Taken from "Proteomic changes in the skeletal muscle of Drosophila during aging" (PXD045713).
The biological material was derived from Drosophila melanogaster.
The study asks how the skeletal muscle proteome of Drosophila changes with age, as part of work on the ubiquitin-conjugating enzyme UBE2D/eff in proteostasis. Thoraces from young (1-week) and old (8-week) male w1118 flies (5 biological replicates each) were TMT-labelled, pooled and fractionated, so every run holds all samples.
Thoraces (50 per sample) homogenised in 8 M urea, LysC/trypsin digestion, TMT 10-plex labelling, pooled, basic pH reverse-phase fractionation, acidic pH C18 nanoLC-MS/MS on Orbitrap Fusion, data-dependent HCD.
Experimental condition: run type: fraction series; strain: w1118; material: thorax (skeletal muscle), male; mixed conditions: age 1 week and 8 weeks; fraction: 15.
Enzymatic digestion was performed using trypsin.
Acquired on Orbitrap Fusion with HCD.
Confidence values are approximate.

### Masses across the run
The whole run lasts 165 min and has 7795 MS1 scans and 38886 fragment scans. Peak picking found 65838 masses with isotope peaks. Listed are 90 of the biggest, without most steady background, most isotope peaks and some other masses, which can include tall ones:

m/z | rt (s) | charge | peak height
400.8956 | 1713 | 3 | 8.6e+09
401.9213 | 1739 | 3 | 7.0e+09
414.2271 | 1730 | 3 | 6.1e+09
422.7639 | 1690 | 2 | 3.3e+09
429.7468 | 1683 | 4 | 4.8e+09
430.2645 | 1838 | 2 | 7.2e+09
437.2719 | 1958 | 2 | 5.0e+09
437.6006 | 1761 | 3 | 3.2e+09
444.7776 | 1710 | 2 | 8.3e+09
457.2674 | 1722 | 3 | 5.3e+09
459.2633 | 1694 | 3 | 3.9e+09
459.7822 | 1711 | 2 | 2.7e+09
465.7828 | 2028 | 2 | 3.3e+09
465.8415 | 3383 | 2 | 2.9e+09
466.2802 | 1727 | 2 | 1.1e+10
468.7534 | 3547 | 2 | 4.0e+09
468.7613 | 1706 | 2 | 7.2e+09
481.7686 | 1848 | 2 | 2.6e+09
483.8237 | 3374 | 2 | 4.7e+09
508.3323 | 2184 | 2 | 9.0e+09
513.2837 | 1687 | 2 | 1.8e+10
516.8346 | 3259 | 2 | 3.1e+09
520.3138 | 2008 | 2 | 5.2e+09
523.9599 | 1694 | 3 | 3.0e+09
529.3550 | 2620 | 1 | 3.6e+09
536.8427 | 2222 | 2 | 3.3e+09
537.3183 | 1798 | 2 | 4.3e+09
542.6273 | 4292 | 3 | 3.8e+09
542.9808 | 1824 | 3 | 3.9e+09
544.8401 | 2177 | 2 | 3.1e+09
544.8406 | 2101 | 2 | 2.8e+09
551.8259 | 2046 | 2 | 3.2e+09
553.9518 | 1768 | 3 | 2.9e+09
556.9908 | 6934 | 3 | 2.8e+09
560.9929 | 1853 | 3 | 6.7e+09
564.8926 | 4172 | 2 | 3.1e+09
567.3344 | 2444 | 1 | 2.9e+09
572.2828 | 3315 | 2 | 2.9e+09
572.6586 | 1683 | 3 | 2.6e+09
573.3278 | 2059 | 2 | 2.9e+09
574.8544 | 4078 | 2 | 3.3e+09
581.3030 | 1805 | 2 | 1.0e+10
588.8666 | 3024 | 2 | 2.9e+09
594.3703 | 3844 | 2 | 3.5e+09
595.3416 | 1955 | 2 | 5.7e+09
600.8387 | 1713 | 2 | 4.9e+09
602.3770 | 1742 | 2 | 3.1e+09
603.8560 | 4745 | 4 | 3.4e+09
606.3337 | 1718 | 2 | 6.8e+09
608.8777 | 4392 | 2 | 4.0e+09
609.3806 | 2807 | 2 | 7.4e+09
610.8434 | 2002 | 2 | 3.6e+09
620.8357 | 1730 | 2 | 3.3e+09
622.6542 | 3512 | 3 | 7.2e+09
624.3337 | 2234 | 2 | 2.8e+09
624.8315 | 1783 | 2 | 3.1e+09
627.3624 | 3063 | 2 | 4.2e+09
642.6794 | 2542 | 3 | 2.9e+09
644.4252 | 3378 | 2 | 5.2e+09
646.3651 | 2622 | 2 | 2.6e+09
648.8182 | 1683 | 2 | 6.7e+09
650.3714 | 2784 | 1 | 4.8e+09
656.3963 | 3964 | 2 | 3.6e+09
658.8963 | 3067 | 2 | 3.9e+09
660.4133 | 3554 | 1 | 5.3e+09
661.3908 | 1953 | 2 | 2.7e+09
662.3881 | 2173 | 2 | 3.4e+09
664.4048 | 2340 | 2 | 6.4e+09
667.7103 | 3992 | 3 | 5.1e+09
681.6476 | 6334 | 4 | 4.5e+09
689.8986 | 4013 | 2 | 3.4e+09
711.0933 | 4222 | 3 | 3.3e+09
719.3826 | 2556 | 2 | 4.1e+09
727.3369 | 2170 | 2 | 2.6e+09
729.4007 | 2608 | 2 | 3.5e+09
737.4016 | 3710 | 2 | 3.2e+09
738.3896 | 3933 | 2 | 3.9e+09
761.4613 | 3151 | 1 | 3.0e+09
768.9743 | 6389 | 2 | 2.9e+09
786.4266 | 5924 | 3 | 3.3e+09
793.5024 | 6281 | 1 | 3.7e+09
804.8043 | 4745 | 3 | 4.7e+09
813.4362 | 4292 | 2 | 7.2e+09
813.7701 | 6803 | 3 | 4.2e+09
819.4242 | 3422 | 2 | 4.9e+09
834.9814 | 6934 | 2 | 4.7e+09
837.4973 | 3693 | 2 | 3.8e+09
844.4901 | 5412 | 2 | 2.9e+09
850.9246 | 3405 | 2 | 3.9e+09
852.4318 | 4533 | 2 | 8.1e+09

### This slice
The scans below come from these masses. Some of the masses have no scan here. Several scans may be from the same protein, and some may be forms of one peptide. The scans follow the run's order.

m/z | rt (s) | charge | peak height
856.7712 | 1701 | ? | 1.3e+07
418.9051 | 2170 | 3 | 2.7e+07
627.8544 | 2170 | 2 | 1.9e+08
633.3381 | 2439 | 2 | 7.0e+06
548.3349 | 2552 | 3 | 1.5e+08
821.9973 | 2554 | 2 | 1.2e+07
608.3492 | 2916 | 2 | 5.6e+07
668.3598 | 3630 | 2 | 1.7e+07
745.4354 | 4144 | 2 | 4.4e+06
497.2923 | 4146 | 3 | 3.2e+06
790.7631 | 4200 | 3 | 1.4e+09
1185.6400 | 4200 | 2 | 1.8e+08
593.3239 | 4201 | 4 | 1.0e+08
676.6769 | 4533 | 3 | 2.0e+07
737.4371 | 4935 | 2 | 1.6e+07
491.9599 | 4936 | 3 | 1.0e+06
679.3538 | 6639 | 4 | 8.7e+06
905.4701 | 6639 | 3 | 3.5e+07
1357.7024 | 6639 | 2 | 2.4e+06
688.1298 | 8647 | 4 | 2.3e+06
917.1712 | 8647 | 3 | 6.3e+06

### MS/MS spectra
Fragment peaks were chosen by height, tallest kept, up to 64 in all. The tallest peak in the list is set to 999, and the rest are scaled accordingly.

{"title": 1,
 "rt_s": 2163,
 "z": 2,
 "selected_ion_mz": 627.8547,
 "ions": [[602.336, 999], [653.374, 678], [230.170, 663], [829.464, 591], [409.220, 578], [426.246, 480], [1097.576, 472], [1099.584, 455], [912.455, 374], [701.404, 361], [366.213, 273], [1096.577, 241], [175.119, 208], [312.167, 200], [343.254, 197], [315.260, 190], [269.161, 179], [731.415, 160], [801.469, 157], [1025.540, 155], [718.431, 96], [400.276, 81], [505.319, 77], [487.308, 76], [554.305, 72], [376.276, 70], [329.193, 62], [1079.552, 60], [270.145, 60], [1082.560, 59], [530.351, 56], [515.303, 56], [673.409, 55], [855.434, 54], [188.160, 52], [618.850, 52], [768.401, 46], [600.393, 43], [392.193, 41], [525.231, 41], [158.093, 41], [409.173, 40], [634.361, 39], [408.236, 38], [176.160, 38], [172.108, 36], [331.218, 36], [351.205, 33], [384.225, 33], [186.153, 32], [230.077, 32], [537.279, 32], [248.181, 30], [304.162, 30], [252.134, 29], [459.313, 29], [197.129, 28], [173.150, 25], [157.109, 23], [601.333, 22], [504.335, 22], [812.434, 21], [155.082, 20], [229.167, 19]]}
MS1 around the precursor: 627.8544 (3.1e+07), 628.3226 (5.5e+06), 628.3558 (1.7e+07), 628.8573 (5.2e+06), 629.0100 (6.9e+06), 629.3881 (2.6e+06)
Marked peaks: b4 (602.336), y6 (653.374), tag ion (230.170), b6 (829.464), y4-NH3 (409.220), y4 (426.246), y9 (912.455), b5 (701.404), y1 (175.119), y3-NH3 (312.167), b1 (343.254), a1 (315.260), a6 (801.469), b2 (400.276), b3 (487.308), y5 (554.305), y3 (329.193), a5 (673.409), y8 (855.434), parent-H2O++ (618.850), y7 (768.401), y1-NH3 (158.093), y4-H2O (408.236), y5-NH3 (537.279), internal-PPG (252.134), a3 (459.313), y1-H2O (157.109), b6-NH3 (812.434), internal-PG (155.082)
Peptide: [+229.1629]-LGSDVQPPGR - confident

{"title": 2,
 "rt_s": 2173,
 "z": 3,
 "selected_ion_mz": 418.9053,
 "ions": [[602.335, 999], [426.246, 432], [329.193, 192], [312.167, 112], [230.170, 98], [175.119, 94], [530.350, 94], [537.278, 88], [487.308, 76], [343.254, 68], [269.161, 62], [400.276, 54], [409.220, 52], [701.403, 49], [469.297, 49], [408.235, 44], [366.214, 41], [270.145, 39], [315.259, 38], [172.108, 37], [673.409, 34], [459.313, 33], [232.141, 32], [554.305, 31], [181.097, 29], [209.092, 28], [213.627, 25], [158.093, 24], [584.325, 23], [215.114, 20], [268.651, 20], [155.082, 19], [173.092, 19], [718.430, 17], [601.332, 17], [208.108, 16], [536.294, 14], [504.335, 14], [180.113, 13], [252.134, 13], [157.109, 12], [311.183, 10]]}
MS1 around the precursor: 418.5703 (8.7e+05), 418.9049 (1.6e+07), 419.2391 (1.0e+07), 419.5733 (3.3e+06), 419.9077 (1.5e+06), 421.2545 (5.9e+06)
The same neutral mass as scan 1, in a different charge state and at about the same time. Shared peaks include that scan's b2, b3, b4, b5, y1, y3, y4 and y5.
Marked peaks: b4 (602.335), y4 (426.246), y3 (329.193), y3-NH3 (312.167), tag ion (230.170), y1 (175.119), y5-NH3 (537.278), b3 (487.308), b1 (343.254), b2 (400.276), y4-NH3 (409.220), b5 (701.403), b3-H2O (469.297), y4-H2O (408.235), a1 (315.259), a5 (673.409), a3 (459.313), y2 (232.141), y5 (554.305), y4++ (213.627), y1-NH3 (158.093), b4-H2O (584.325), y2-NH3 (215.114), internal-PG (155.082), internal-PPG (252.134), y1-H2O (157.109), y3-H2O (311.183)
Peptide: [+229.1629]-LGSDVQPPGR - confident

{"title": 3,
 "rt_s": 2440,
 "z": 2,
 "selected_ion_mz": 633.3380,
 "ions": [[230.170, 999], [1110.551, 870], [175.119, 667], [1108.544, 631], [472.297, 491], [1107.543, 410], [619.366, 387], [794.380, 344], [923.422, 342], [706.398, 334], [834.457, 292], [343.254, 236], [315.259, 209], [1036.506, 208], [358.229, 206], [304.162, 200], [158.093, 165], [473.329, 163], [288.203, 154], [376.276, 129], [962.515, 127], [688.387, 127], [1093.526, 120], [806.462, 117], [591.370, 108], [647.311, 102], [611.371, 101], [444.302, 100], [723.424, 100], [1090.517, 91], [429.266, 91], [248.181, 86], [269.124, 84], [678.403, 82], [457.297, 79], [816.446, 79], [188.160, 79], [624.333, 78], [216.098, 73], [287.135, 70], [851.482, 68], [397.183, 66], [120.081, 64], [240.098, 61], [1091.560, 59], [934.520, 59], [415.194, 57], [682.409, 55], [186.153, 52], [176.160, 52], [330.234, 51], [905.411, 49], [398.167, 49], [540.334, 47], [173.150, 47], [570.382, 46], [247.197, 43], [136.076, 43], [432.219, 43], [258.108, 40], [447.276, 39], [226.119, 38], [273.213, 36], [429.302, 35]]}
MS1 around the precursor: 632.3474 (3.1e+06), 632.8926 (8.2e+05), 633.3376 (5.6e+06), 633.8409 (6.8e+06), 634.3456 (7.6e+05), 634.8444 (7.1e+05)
Marked peaks: tag ion (230.170), y1 (175.119), b2 (472.297), b3 (619.366), y6 (794.380), y7 (923.422), b4 (706.398), b5 (834.457), b1 (343.254), a1 (315.259), y2 (304.162), y1-NH3 (158.093), b6 (962.515), b4-H2O (688.387), a5 (806.462), a3 (591.370), y5 (647.311), a2 (444.302), a4 (678.403), b5-H2O (816.446), parent-H2O++ (624.333), internal-SQ (216.098), y2-NH3 (287.135), immonium F (120.081), internal-QE-H2O (240.098), b7 (1091.560), a6 (934.520), y3-NH3 (415.194), y7-H2O (905.411), y3 (432.219), internal-QE (258.108)
Peptide: [+229.1629]-LEFSQQER - confident

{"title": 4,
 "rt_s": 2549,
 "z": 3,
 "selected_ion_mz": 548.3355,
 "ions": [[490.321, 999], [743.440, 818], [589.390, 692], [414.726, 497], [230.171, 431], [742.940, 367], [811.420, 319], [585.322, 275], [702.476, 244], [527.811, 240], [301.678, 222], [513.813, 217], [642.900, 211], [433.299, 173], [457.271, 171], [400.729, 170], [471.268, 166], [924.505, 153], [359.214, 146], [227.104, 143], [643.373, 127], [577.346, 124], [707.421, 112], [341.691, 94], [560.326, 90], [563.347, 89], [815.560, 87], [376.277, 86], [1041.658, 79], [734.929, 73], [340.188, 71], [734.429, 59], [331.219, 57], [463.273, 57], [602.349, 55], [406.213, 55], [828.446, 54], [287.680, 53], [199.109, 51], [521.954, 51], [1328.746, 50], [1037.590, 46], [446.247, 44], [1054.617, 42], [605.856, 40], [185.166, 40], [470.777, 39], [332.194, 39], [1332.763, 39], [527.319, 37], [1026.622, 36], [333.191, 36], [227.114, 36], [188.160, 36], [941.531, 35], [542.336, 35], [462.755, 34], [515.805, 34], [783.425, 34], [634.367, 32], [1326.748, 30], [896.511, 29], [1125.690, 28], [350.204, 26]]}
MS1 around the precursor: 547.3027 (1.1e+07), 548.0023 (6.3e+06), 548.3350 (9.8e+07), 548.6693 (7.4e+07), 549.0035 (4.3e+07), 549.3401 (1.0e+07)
Marked peaks: y3 (490.321), y4 (589.390), b5++ (414.726), tag ion (230.171), b5-NH3 (811.420), b3-NH3 (585.322), y5 (702.476), b7++ (527.811), b3++ (301.678), y10++ (642.900), y2 (433.299), b6++ (471.268), b6-NH3 (924.505), b1 (359.214), internal-PE (227.104), b8++ (577.346), b4-NH3++ (341.691), y6 (815.560), y1 (376.277), y8 (1041.658), internal-PEI (340.188), a1 (331.219), b3 (602.349), b5-NH3++ (406.213), b5 (828.446), internal-PE-CO (199.109), b7-NH3 (1037.590), b2 (446.247), b7 (1054.617), b9++ (605.856), a7 (1026.622), b6 (941.531), parent-H2O+++ (542.336), b6-NH3++ (462.755), b10++ (634.367), b4++ (350.204)
Peptide: [+229.1629]-ESRPEIIVGGK[+229.1629] - confident

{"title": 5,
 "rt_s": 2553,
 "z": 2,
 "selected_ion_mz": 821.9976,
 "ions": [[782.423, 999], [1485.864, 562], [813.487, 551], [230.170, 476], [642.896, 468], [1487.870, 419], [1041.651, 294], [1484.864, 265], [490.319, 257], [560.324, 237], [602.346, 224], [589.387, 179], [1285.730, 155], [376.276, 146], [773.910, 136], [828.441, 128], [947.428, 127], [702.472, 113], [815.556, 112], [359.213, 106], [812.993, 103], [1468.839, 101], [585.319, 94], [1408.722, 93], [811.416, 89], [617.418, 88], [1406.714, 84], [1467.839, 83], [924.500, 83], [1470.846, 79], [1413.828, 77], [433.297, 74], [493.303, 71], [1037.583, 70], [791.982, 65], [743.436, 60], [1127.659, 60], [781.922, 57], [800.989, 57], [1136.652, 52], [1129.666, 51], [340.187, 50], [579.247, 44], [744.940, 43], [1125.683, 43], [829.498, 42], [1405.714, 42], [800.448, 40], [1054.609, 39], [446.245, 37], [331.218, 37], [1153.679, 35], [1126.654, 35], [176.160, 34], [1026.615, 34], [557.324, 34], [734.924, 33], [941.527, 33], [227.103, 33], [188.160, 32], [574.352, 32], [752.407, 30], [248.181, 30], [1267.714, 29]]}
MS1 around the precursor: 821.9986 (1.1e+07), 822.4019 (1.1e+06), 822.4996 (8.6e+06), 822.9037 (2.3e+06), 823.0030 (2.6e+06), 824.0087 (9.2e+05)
Same neutral mass as scan 4, in a different charge state and at about the same time. Shared peaks include that scan's y1, y2, y3, y4, y5, y6, y8 and y10++.
Marked peaks: parent-NH3++ (813.487), tag ion (230.170), y10++ (642.896), y8 (1041.651), y3 (490.319), b3 (602.346), y4 (589.387), y1 (376.276), b5 (828.441), y5 (702.472), y6 (815.556), b1 (359.213), parent-H2O++ (812.993), b3-NH3 (585.319), b5-NH3 (811.416), b6-NH3 (924.500), y2 (433.297), b7-NH3 (1037.583), b8-NH3 (1136.652), internal-PEI (340.187), a8 (1125.683), a5 (800.448), b7 (1054.609), b2 (446.245), a1 (331.218), b8 (1153.679), a7 (1026.615), b6 (941.527), internal-PE (227.103), a3 (574.352), b10 (1267.714)
Peptide: [+229.1629]-ESRPEIIVGGK[+229.1629] - confident

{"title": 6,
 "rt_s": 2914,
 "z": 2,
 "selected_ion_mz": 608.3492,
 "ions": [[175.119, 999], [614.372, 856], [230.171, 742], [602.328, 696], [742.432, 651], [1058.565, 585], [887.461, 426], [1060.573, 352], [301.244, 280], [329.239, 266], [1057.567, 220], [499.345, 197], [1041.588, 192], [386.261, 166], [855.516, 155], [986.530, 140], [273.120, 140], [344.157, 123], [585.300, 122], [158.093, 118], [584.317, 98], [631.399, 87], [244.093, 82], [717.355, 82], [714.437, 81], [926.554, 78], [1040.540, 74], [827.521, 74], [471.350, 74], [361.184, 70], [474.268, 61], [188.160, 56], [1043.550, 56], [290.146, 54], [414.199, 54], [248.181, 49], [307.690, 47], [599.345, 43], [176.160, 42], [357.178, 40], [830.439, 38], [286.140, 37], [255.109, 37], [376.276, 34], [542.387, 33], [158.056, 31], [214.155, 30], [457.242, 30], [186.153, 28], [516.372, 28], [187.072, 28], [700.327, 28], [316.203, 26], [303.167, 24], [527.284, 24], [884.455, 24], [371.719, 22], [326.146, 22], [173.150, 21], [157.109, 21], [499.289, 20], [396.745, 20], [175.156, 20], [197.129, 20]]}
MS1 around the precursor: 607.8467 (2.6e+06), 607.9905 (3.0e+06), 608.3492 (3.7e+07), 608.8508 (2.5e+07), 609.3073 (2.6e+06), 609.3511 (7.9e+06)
Marked peaks: y1 (175.119), b4 (614.372), tag ion (230.171), y5 (602.328), b5 (742.432), y8 (887.461), a1 (301.244), b1 (329.239), b3 (499.345), b8 (1041.588), b2 (386.261), b6 (855.516), y2-NH3 (273.120), y3-NH3 (344.157), y5-NH3 (585.300), y1-NH3 (158.093), y5-H2O (584.317), internal-DQ (244.093), y6 (717.355), a5 (714.437), b7 (926.554), a6 (827.521), a3 (471.350), y3 (361.184), y4 (474.268), y2 (290.146), internal-GLDQ (414.199), parent-H2O++ (599.345), internal-LDQ (357.178), y7 (830.439), internal-GLD (286.140), y4-NH3 (457.242), internal-AD (187.072), y6-NH3 (700.327), y1-H2O (157.109)
Peptide: [+229.1629]-VGLDQIADR - confident

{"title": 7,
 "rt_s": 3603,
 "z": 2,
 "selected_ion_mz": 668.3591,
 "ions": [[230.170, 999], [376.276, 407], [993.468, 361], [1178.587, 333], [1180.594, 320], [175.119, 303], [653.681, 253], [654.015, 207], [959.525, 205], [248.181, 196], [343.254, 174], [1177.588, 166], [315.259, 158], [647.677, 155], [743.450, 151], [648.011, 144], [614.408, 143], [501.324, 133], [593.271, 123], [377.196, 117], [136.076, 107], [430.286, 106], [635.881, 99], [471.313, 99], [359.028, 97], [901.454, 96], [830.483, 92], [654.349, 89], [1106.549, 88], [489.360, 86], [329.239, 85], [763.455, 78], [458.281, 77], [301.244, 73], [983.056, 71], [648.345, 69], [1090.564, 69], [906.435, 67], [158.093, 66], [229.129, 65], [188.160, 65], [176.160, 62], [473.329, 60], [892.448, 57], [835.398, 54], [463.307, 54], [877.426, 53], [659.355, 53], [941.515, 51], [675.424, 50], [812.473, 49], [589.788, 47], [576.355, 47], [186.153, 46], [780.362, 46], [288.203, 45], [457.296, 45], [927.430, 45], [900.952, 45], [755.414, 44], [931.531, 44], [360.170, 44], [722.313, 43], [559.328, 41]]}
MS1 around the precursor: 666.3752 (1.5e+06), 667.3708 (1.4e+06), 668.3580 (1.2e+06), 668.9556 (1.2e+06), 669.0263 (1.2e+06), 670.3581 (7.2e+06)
Marked peaks: tag ion (230.170), y9 (993.468), y1 (175.119), b7 (959.525), b1 (343.254), a1 (315.259), b5 (743.450), b4 (614.408), b3 (501.324), y5 (593.271), y3 (377.196), b2 (430.286), b6 (830.483), b8 (1090.564), y8 (906.435), y1-NH3 (158.093), y2-NH3 (229.129), a3 (473.329), y7 (835.398), parent-H2O++ (659.355), b7-H2O (941.515), b6-H2O (812.473), a7 (931.531), y3-NH3 (360.170), y6 (722.313)
Peptide: [+229.1629]-ISAIESEMAR - confident

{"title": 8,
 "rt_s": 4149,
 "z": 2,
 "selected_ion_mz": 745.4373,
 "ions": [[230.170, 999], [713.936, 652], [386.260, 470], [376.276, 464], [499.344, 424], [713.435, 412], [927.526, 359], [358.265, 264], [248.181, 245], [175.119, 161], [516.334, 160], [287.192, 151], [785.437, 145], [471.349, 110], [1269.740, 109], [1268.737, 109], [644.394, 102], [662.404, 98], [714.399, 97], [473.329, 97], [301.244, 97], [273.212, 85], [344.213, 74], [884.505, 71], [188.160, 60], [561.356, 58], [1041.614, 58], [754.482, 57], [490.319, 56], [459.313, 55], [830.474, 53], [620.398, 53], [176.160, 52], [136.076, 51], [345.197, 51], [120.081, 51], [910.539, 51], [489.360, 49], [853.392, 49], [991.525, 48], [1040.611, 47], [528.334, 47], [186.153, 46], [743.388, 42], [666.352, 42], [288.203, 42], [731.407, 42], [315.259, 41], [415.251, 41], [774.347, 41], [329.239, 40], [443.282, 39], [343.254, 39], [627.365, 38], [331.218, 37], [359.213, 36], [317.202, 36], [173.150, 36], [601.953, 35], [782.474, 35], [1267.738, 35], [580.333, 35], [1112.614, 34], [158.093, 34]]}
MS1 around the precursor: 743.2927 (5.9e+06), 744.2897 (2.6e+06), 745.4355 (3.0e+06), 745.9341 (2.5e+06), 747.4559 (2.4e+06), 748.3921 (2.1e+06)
Marked peaks: tag ion (230.170), parent-CH4SO++ M+1 (713.936), b2 (386.260), y1 (376.276), b3 (499.344), parent-CH4SO++ (713.435), y6-CH4SO (927.526), a2 (358.265), y3-CH4SO (516.334), b1 (287.192), a3 (471.349), y4-CH4SO (644.394), y7-CH4SO M+1 (1041.614), a5 (754.482), y2-CH4SO (459.313), y5-CH4SO (830.474), b6 (910.539), y6 (991.525), y7-CH4SO (1040.611), b5 (782.474), y3 (580.333)
Peptide: [+229.1629]-GVLPWQGM[+15.9949]K[+229.1629] - confident

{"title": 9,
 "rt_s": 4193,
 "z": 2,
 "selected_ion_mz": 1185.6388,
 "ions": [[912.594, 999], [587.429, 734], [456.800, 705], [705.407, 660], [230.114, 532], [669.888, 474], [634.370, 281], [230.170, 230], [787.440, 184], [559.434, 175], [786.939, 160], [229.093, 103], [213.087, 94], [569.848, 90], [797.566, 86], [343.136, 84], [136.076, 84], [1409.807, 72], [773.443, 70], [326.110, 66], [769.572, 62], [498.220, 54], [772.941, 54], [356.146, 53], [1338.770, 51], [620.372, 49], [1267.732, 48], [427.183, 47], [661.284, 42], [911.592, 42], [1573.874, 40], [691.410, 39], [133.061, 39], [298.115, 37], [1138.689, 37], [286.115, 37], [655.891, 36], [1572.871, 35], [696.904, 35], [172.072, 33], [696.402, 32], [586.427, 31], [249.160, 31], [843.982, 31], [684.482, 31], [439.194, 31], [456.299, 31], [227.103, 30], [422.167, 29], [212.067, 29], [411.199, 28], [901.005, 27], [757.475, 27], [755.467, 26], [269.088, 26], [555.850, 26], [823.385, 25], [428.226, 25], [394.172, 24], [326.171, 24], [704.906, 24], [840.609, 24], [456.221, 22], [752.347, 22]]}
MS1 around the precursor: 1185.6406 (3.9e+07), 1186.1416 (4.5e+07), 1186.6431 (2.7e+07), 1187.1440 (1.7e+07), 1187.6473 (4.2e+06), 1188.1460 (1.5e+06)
Marked peaks: b4 (912.594), b1 (587.429), b9++ (705.407), y2 (230.114), tag ion (230.170), b10++ M+1 (787.440), a1 (559.434), b10++ (786.939), internal-NN (229.093), y2-NH3 (213.087), b3 (797.566), internal-NNGG (343.136), immonium Y (136.076), b9 (1409.807), a3 (769.572), internal-PEEAA (498.220), internal-PEE (356.146), b8 (1338.770), b7 (1267.732), internal-PEEA (427.183), internal-PEEAAY (661.284), b10 M+1 (1573.874), y1 (133.061), b6 (1138.689), internal-NNG (286.115), b10 (1572.871), b9-H2O++ M+1 (696.904), internal-NG (172.072), b9-H2O++ (696.402), b2 (684.482), internal-PE (227.103), y3-NH3 (326.171)
Peptide: [+229.1629]-K[+229.1629]PIDPEEAAYINNGGIPN - confident

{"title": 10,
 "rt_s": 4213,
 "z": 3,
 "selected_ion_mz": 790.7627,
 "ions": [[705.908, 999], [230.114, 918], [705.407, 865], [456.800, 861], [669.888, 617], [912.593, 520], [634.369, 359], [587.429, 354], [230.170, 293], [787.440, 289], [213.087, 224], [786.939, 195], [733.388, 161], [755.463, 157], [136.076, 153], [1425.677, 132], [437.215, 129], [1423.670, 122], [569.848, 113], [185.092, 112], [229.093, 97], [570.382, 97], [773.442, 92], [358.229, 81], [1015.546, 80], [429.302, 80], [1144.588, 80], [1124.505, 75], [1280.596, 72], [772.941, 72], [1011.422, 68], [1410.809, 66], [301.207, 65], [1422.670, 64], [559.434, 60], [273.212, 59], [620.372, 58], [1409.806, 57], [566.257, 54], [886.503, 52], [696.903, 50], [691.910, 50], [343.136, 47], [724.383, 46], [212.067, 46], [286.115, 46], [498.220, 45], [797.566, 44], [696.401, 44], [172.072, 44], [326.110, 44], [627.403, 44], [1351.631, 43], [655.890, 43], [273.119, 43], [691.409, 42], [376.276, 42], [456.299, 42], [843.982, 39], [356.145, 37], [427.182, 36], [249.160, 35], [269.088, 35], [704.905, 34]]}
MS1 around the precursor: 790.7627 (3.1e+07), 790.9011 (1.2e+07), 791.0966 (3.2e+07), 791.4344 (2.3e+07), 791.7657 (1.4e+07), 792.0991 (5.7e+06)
The same neutral mass as scan 9, at another charge and at about the same time. Recurring here: scan 9's b1, b3, b4, b9, b9++, b10++ and y2.
Marked peaks: b9++ M+1 (705.908), y2 (230.114), b9++ (705.407), b4++ (456.800), b8++ (669.888), b4 (912.593), b7++ (634.369), b1 (587.429), tag ion (230.170), b10++ M+1 (787.440), y2-NH3 (213.087), b10++ (786.939), immonium Y (136.076), b6++ (569.848), internal-NN (229.093), b9 M+1 (1410.809), a1 (559.434), b9 (1409.806), b9-H2O++ M+1 (696.903), internal-NNGG (343.136), internal-NNG (286.115), internal-PEEAA (498.220), b3 (797.566), b9-H2O++ (696.401), internal-NG (172.072), internal-PEE (356.145), internal-PEEA (427.182)
Peptide: [+229.1629]-K[+229.1629]PIDPEEAAYINNGGIPN - confident

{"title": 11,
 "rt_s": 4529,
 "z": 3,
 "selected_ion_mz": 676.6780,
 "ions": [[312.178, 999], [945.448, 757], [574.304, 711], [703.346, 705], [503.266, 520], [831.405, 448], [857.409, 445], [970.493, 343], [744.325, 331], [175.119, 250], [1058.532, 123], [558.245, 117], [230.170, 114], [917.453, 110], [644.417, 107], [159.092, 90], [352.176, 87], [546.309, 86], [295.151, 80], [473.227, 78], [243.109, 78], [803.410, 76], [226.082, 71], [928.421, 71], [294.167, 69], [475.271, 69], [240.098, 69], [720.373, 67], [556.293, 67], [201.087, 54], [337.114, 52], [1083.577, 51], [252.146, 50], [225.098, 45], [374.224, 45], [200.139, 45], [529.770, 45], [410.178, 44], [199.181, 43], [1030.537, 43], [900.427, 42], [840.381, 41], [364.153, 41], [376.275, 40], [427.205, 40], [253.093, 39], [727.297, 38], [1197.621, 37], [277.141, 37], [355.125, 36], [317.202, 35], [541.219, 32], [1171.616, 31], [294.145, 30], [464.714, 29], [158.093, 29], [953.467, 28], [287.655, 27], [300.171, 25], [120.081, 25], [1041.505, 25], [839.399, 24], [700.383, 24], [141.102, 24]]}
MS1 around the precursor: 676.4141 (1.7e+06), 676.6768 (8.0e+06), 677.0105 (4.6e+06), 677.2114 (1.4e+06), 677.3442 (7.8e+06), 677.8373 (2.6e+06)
Marked peaks: y2 (312.178), b7 (945.448), b4 (574.304), b5 (703.346), b3 (503.266), b6 (831.405), y6 (857.409), y7 (970.493), y5 (744.325), y1 (175.119), b8 (1058.532), y4 (558.245), tag ion (230.170), a7 (917.453), immonium W (159.092), a4 (546.309), y2-NH3 (295.151), internal-QN (243.109), a6 (803.410), b7-NH3 (928.421), y2-H2O (294.167), a3 (475.271), b4-H2O (556.293), internal-EA (201.087), y8 (1083.577), internal-DH-CO (225.098), b2 (374.224), y3-NH3 (410.178), a8 (1030.537), y6-NH3 (840.381), y5-NH3++ (364.153), y3 (427.205), internal-DH (253.093), y5-NH3 (727.297), y9 (1197.621), b1 (317.202), y4-NH3 (541.219), b9 (1171.616), y1-NH3 (158.093), y7-NH3 (953.467), internal-LW (300.171), b8-NH3 (1041.505), y6-H2O (839.399)
Peptide: [+229.1629]-SGEAEQNIILWMDHR - confident

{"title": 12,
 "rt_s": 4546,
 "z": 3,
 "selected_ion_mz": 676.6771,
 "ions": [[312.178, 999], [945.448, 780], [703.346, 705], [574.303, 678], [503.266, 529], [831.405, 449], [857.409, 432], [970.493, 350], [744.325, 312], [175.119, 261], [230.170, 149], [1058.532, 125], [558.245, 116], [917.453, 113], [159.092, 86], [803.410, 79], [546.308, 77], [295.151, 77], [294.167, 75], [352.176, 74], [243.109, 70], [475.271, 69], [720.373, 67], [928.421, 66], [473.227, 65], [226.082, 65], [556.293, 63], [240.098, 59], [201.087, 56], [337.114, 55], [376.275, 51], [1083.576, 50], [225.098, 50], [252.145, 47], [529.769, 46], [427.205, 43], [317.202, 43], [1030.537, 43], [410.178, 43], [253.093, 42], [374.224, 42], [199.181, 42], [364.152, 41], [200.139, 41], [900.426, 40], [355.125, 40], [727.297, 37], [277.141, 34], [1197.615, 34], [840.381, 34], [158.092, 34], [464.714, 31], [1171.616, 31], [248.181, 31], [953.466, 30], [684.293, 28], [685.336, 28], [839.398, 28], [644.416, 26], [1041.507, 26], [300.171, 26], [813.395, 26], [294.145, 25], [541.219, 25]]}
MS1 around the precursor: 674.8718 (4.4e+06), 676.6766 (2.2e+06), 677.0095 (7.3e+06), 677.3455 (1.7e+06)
Same precursor as scan 11 and at about the same time. The peaks in common include that scan's y2, y3, y4, y5, y6, y7, y8 and y9.
Marked peaks: y2 (312.178), b7 (945.448), b5 (703.346), b4 (574.303), b3 (503.266), b6 (831.405), y6 (857.409), y7 (970.493), y5 (744.325), y1 (175.119), tag ion (230.170), b8 (1058.532), y4 (558.245), a7 (917.453), immonium W (159.092), a6 (803.410), a4 (546.308), y2-NH3 (295.151), y2-H2O (294.167), internal-QN (243.109), a3 (475.271), b7-NH3 (928.421), b4-H2O (556.293), internal-EA (201.087), y8 (1083.576), internal-DH-CO (225.098), y3 (427.205), b1 (317.202), a8 (1030.537), y3-NH3 (410.178), internal-DH (253.093), b2 (374.224), y5-NH3++ (364.152), y5-NH3 (727.297), y9 (1197.615), y6-NH3 (840.381), y1-NH3 (158.092), b9 (1171.616), y7-NH3 (953.466), b5-H2O (685.336), y6-H2O (839.398), b8-NH3 (1041.507), internal-LW (300.171), b6-H2O (813.395), y4-NH3 (541.219)
Peptide: [+229.1629]-SGEAEQNIILWMDHR - confident

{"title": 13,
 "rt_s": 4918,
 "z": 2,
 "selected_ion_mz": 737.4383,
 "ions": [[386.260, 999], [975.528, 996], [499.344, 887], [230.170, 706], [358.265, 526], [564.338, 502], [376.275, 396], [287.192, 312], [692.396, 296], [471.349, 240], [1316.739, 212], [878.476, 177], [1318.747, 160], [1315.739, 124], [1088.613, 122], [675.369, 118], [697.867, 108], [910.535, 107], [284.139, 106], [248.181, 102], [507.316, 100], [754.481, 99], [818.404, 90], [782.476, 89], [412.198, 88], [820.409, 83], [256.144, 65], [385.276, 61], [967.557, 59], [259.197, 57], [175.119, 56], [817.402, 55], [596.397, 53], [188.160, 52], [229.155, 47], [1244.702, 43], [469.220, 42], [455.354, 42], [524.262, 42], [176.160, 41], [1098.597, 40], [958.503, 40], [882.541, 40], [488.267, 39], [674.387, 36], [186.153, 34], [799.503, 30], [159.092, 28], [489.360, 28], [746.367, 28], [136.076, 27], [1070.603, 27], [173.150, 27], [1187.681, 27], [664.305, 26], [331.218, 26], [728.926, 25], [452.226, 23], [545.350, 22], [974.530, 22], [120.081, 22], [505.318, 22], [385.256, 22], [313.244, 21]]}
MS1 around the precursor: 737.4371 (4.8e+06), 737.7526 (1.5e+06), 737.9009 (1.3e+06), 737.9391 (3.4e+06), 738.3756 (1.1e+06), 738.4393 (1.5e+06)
Relative to scan 8, the neutral mass is about 16.00 Da lighter. Recurring here: that scan's b1, b2, b3, b5, b6 and y1. Shifted by that mass: that scan's y3 to 564.338, y6 to 975.528.
Marked peaks: b2 (386.260), y6 (975.528), b3 (499.344), tag ion (230.170), a2 (358.265), y3 (564.338), y1 (376.275), b1 (287.192), y4 (692.396), a3 (471.349), y5 (878.476), y7 (1088.613), y4-NH3 (675.369), b6 (910.535), internal-PW (284.139), y2 (507.316), a5 (754.481), b5 (782.476), internal-PWQ (412.198), internal-PW-CO (256.144), b7 (967.557), a1 (259.197), b4 (596.397), internal-PWQG (469.220), b8 (1098.597), y6-NH3 (958.503), a6 (882.541), y6++ (488.267), y4-H2O (674.387), immonium W (159.092), a8 (1070.603), y8 (1187.681), parent-NH3++ (728.926)
Peptide: [+229.1629]-GVLPWQGMK[+229.1629] - confident

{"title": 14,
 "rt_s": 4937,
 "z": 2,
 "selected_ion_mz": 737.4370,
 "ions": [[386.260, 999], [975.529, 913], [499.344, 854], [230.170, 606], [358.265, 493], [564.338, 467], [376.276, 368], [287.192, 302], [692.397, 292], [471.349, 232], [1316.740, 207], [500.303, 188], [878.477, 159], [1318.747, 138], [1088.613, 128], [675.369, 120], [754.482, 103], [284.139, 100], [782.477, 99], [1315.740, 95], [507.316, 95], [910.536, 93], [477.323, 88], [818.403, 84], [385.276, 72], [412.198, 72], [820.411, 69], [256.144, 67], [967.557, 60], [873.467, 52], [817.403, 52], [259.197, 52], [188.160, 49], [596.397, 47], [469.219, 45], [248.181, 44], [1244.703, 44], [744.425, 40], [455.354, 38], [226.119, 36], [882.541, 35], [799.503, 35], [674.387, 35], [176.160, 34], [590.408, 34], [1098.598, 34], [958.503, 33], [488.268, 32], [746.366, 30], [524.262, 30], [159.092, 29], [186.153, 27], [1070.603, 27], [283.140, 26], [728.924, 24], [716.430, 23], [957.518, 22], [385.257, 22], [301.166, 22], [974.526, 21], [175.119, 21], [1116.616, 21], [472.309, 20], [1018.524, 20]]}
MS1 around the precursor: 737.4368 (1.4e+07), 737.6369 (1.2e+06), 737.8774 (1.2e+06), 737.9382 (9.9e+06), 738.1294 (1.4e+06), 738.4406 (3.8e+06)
The same precursor as scan 13 and at about the same time. Shared peaks include scan 13's y1, y2, y3, y4, y5, y6, y6++ and y7.
Marked peaks: b2 (386.260), y6 (975.529), b3 (499.344), tag ion (230.170), a2 (358.265), y3 (564.338), y1 (376.276), b1 (287.192), y4 (692.397), a3 (471.349), y5 (878.477), y7 (1088.613), y4-NH3 (675.369), a5 (754.482), internal-PW (284.139), b5 (782.477), y2 (507.316), b6 (910.536), internal-PWQ (412.198), internal-PW-CO (256.144), b7 (967.557), a1 (259.197), b4 (596.397), internal-PWQG (469.219), a6 (882.541), y4-H2O (674.387), b8 (1098.598), y6-NH3 (958.503), y6++ (488.268), immonium W (159.092), a8 (1070.603), parent-NH3++ (728.924)
Peptide: [+229.1629]-GVLPWQGMK[+229.1629] - confident

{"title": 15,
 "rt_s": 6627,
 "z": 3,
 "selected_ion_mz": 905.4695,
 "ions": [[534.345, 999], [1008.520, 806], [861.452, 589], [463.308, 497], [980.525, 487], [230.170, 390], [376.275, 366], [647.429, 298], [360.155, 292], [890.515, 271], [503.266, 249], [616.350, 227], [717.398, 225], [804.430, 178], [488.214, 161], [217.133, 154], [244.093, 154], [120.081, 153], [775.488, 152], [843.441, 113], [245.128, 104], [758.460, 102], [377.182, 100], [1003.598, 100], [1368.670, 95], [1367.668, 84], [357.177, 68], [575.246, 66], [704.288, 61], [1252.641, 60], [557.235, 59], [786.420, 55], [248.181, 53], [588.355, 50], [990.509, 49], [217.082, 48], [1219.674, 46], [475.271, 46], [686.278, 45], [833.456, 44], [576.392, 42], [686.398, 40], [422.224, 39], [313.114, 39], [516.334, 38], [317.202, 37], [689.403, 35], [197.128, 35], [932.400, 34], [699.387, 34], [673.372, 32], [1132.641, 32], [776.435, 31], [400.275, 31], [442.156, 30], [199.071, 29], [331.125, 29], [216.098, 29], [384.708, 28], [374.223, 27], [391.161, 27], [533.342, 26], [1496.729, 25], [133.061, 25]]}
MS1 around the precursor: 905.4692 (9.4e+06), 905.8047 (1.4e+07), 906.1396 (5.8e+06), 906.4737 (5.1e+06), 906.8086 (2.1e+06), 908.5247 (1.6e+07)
Marked peaks: y3 (534.345), b8 (1008.520), b7 (861.452), y2 (463.308), a8 (980.525), tag ion (230.170), y1 (376.275), y4 (647.429), internal-PFD (360.155), y6 (890.515), b3 (503.266), b4 (616.350), b5 (717.398), b6 (804.430), internal-PFDQ (488.214), internal-FP-CO (217.133), internal-DQ (244.093), immonium F (120.081), y5 (775.488), b7-H2O (843.441), internal-FP (245.128), y5-NH3 (758.460), y7 (1003.598), b11 M+1 (1368.670), b11 (1367.668), internal-IDQ (357.177), internal-PFDQS (575.246), internal-PFDQSE (704.288), b10 (1252.641), b6-H2O (786.420), a4 (588.355), b8-H2O (990.509), internal-SE (217.082), y9 (1219.674), a3 (475.271), a7 (833.456), internal-DQS-H2O (313.114), y3-H2O (516.334), b1 (317.202), a5 (689.403), b5-H2O (699.387), y8 (1132.641), a6 (776.435), internal-SE-H2O (199.071), internal-DQS (331.125), internal-QS (216.098), b2 (374.223), internal-FDQ (391.161)
Peptide: [+229.1629]-SGELTSGFPFDQSEIDQIASK[+229.1629] - confident

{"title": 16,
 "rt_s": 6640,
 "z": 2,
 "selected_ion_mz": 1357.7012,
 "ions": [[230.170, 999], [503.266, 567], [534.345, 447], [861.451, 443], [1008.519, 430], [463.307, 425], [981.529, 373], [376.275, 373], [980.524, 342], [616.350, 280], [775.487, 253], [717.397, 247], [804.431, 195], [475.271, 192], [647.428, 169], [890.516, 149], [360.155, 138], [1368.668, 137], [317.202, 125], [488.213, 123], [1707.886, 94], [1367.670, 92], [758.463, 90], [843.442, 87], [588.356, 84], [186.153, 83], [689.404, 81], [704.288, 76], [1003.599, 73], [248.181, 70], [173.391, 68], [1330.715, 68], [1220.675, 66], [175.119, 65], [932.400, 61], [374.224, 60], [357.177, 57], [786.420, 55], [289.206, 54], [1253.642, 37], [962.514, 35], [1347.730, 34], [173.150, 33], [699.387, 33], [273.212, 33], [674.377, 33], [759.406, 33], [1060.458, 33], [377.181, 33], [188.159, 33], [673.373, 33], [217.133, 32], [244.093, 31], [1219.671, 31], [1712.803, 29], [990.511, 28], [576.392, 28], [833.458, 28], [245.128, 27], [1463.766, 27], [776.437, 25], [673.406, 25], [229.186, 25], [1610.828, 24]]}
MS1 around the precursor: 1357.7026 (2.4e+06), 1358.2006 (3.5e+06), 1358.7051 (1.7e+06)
Same neutral mass as scan 15, in a different charge state and at about the same time. The peaks in common include that scan's y1, y2, y3, y4, y5, y6, y7 and y9.
Marked peaks: tag ion (230.170), b3 (503.266), y3 (534.345), b7 (861.451), b8 (1008.519), y2 (463.307), a8 M+1 (981.529), y1 (376.275), a8 (980.524), b4 (616.350), y5 (775.487), b5 (717.397), b6 (804.431), a3 (475.271), y4 (647.428), y6 (890.516), internal-PFD (360.155), b11 M+1 (1368.668), b1 (317.202), internal-PFDQ (488.213), b11 (1367.670), y5-NH3 (758.463), b7-H2O (843.442), a4 (588.356), a5 (689.404), internal-PFDQSE (704.288), y7 (1003.599), y10-NH3 (1330.715), b2 (374.224), internal-IDQ (357.177), b6-H2O (786.420), a1 (289.206), y10 (1347.730), b5-H2O (699.387), internal-FP-CO (217.133), internal-DQ (244.093), y9 (1219.671), b8-H2O (990.511), a7 (833.458), internal-FP (245.128), a6 (776.437)
Peptide: [+229.1629]-SGELTSGFPFDQSEIDQIASK[+229.1629] - confident

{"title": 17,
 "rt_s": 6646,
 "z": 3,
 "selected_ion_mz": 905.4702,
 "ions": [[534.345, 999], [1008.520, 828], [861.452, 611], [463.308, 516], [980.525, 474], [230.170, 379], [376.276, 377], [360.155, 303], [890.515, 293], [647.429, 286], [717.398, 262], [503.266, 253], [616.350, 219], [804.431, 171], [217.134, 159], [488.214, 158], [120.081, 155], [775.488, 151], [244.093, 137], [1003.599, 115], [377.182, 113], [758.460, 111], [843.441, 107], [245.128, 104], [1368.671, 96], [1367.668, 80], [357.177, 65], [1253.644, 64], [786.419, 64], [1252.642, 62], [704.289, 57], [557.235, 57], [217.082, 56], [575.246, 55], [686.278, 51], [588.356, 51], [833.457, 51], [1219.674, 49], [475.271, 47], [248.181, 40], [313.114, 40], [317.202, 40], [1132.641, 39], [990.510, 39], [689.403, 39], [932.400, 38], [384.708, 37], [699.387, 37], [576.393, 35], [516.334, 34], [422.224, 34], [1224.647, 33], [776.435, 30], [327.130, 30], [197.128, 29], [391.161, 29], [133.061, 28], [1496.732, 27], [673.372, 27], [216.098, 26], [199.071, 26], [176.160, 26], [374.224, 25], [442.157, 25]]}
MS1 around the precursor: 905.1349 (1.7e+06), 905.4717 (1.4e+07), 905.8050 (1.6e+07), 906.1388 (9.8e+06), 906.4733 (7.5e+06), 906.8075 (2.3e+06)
Same neutral mass as scan 16, at another charge and at about the same time. The peaks in common include scan 16's y1, y2, y3, y4, y5, y6, y7 and y9.
Marked peaks: y3 (534.345), b8 (1008.520), b7 (861.452), y2 (463.308), a8 (980.525), tag ion (230.170), y1 (376.276), internal-PFD (360.155), y6 (890.515), y4 (647.429), b5 (717.398), b3 (503.266), b4 (616.350), b6 (804.431), internal-FP-CO (217.134), internal-PFDQ (488.214), immonium F (120.081), y5 (775.488), internal-DQ (244.093), y7 (1003.599), y5-NH3 (758.460), b7-H2O (843.441), internal-FP (245.128), b11 M+1 (1368.671), b11 (1367.668), internal-IDQ (357.177), b10 M+1 (1253.644), b6-H2O (786.419), b10 (1252.642), internal-PFDQSE (704.289), internal-SE (217.082), internal-PFDQS (575.246), a4 (588.356), a7 (833.457), y9 (1219.674), a3 (475.271), b1 (317.202), y8 (1132.641), b8-H2O (990.510), a5 (689.403), b5-H2O (699.387), y3-H2O (516.334), a10 (1224.647), a6 (776.435), internal-FDQ (391.161), internal-QS (216.098), internal-SE-H2O (199.071), b2 (374.224)
Peptide: [+229.1629]-SGELTSGFPFDQSEIDQIASK[+229.1629] - confident

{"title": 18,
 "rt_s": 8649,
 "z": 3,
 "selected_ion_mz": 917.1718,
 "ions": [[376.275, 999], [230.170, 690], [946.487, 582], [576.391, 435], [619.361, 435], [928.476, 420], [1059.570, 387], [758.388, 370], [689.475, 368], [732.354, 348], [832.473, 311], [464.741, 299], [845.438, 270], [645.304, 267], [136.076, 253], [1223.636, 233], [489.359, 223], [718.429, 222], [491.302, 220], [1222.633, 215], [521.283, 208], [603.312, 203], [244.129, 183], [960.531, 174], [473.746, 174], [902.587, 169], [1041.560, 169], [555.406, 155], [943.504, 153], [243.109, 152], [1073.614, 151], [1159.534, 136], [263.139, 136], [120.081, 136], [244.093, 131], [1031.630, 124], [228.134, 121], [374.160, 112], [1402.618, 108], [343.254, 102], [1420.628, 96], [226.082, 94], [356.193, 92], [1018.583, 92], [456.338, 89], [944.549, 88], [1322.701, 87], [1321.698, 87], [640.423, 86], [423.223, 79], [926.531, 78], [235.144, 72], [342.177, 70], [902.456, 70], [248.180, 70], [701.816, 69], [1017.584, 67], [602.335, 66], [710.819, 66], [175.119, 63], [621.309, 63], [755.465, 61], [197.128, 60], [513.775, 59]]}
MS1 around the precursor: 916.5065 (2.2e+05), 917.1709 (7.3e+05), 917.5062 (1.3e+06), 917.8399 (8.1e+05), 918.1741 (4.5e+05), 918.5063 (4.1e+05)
Marked peaks: y1 (376.275), tag ion (230.170), b6 (946.487), y3 (619.361), b6-H2O (928.476), b7 (1059.570), b4 (732.354), y5 (832.473), b5 (845.438), immonium Y (136.076), b8 M+1 (1223.636), y4 (718.429), y2 (491.302), b8 (1222.633), b3 (603.312), y6 (960.531), b7-H2O (1041.560), y6-NH3 (943.504), internal-QN (243.109), y7 (1073.614), internal-YV (263.139), internal-QD (244.093), internal-VQ (228.134), internal-QNL (356.193), b9 M+1 (1322.701), b9 (1321.698), internal-YV-CO (235.144), internal-VQN (342.177), y3-NH3 (602.335)
Peptide: [+229.1629]-NMQELTIYVQNLLQNVQDK[+229.1629] - confident

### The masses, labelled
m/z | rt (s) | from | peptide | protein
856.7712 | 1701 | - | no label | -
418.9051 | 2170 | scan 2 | [+229.1629]-LGSDVQPPGR | FGGY carbohydrate kinase domain-containing protein (Q9VZJ8)
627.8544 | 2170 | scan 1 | [+229.1629]-LGSDVQPPGR | FGGY carbohydrate kinase domain-containing protein (Q9VZJ8)
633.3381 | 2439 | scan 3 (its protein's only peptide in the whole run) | [+229.1629]-LEFSQQER | RE67859p (Q9VNR9) (rests on one peptide)
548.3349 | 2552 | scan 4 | [+229.1629]-ESRPEIIVGGK[+229.1629] | CkIalpha
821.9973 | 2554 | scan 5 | [+229.1629]-ESRPEIIVGGK[+229.1629] | CkIalpha
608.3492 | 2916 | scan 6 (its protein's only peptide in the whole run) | [+229.1629]-VGLDQIADR | pyridoxal 5'-phosphate synthase (Q9W3G8) (rests on one peptide)
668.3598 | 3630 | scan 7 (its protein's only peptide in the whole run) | [+229.1629]-ISAIESEMAR | 128up (rests on one peptide)
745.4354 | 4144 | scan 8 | [+229.1629]-GVLPWQGM[+15.9949]K[+229.1629] | CkIalpha
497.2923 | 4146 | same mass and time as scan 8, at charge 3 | [+229.1629]-GVLPWQGM[+15.9949]K[+229.1629] | CkIalpha
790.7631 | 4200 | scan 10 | [+229.1629]-K[+229.1629]PIDPEEAAYINNGGIPN | GM12693p (B7YZH7)
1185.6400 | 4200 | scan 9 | [+229.1629]-K[+229.1629]PIDPEEAAYINNGGIPN | GM12693p (B7YZH7)
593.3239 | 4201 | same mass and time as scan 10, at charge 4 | [+229.1629]-K[+229.1629]PIDPEEAAYINNGGIPN | GM12693p (B7YZH7)
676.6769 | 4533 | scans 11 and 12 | [+229.1629]-SGEAEQNIILWMDHR | FGGY carbohydrate kinase domain-containing protein (Q9VZJ8)
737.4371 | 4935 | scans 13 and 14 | [+229.1629]-GVLPWQGMK[+229.1629] | CkIalpha
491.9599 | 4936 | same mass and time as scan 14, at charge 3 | [+229.1629]-GVLPWQGMK[+229.1629] | CkIalpha
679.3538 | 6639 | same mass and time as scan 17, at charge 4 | [+229.1629]-SGELTSGFPFDQSEIDQIASK[+229.1629] | cN-IIIB
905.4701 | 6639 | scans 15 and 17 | [+229.1629]-SGELTSGFPFDQSEIDQIASK[+229.1629] | cN-IIIB
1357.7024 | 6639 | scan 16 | [+229.1629]-SGELTSGFPFDQSEIDQIASK[+229.1629] | cN-IIIB
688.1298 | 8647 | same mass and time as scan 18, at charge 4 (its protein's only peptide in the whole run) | [+229.1629]-NMQELTIYVQNLLQNVQDK[+229.1629] | Heat shock factor-binding protein 1 (Q9VK90) (rests on one peptide)
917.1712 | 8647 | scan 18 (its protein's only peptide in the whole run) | [+229.1629]-NMQELTIYVQNLLQNVQDK[+229.1629] | Heat shock factor-binding protein 1 (Q9VK90) (rests on one peptide)

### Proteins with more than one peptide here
- Scans 1, 2, 11 and 12: 2 peptides of FGGY carbohydrate kinase domain-containing protein (Dmel\CG11594, Q9VZJ8). These scans cover residues 99-113 and 218-227 of its 548 residues.
- Scans 4, 5, 8, 13 and 14: 2 peptides of Casein kinase I isoform alpha (CkIalpha, P54367). These scans cover residues 9-19 and 220-228 of its 337 residues.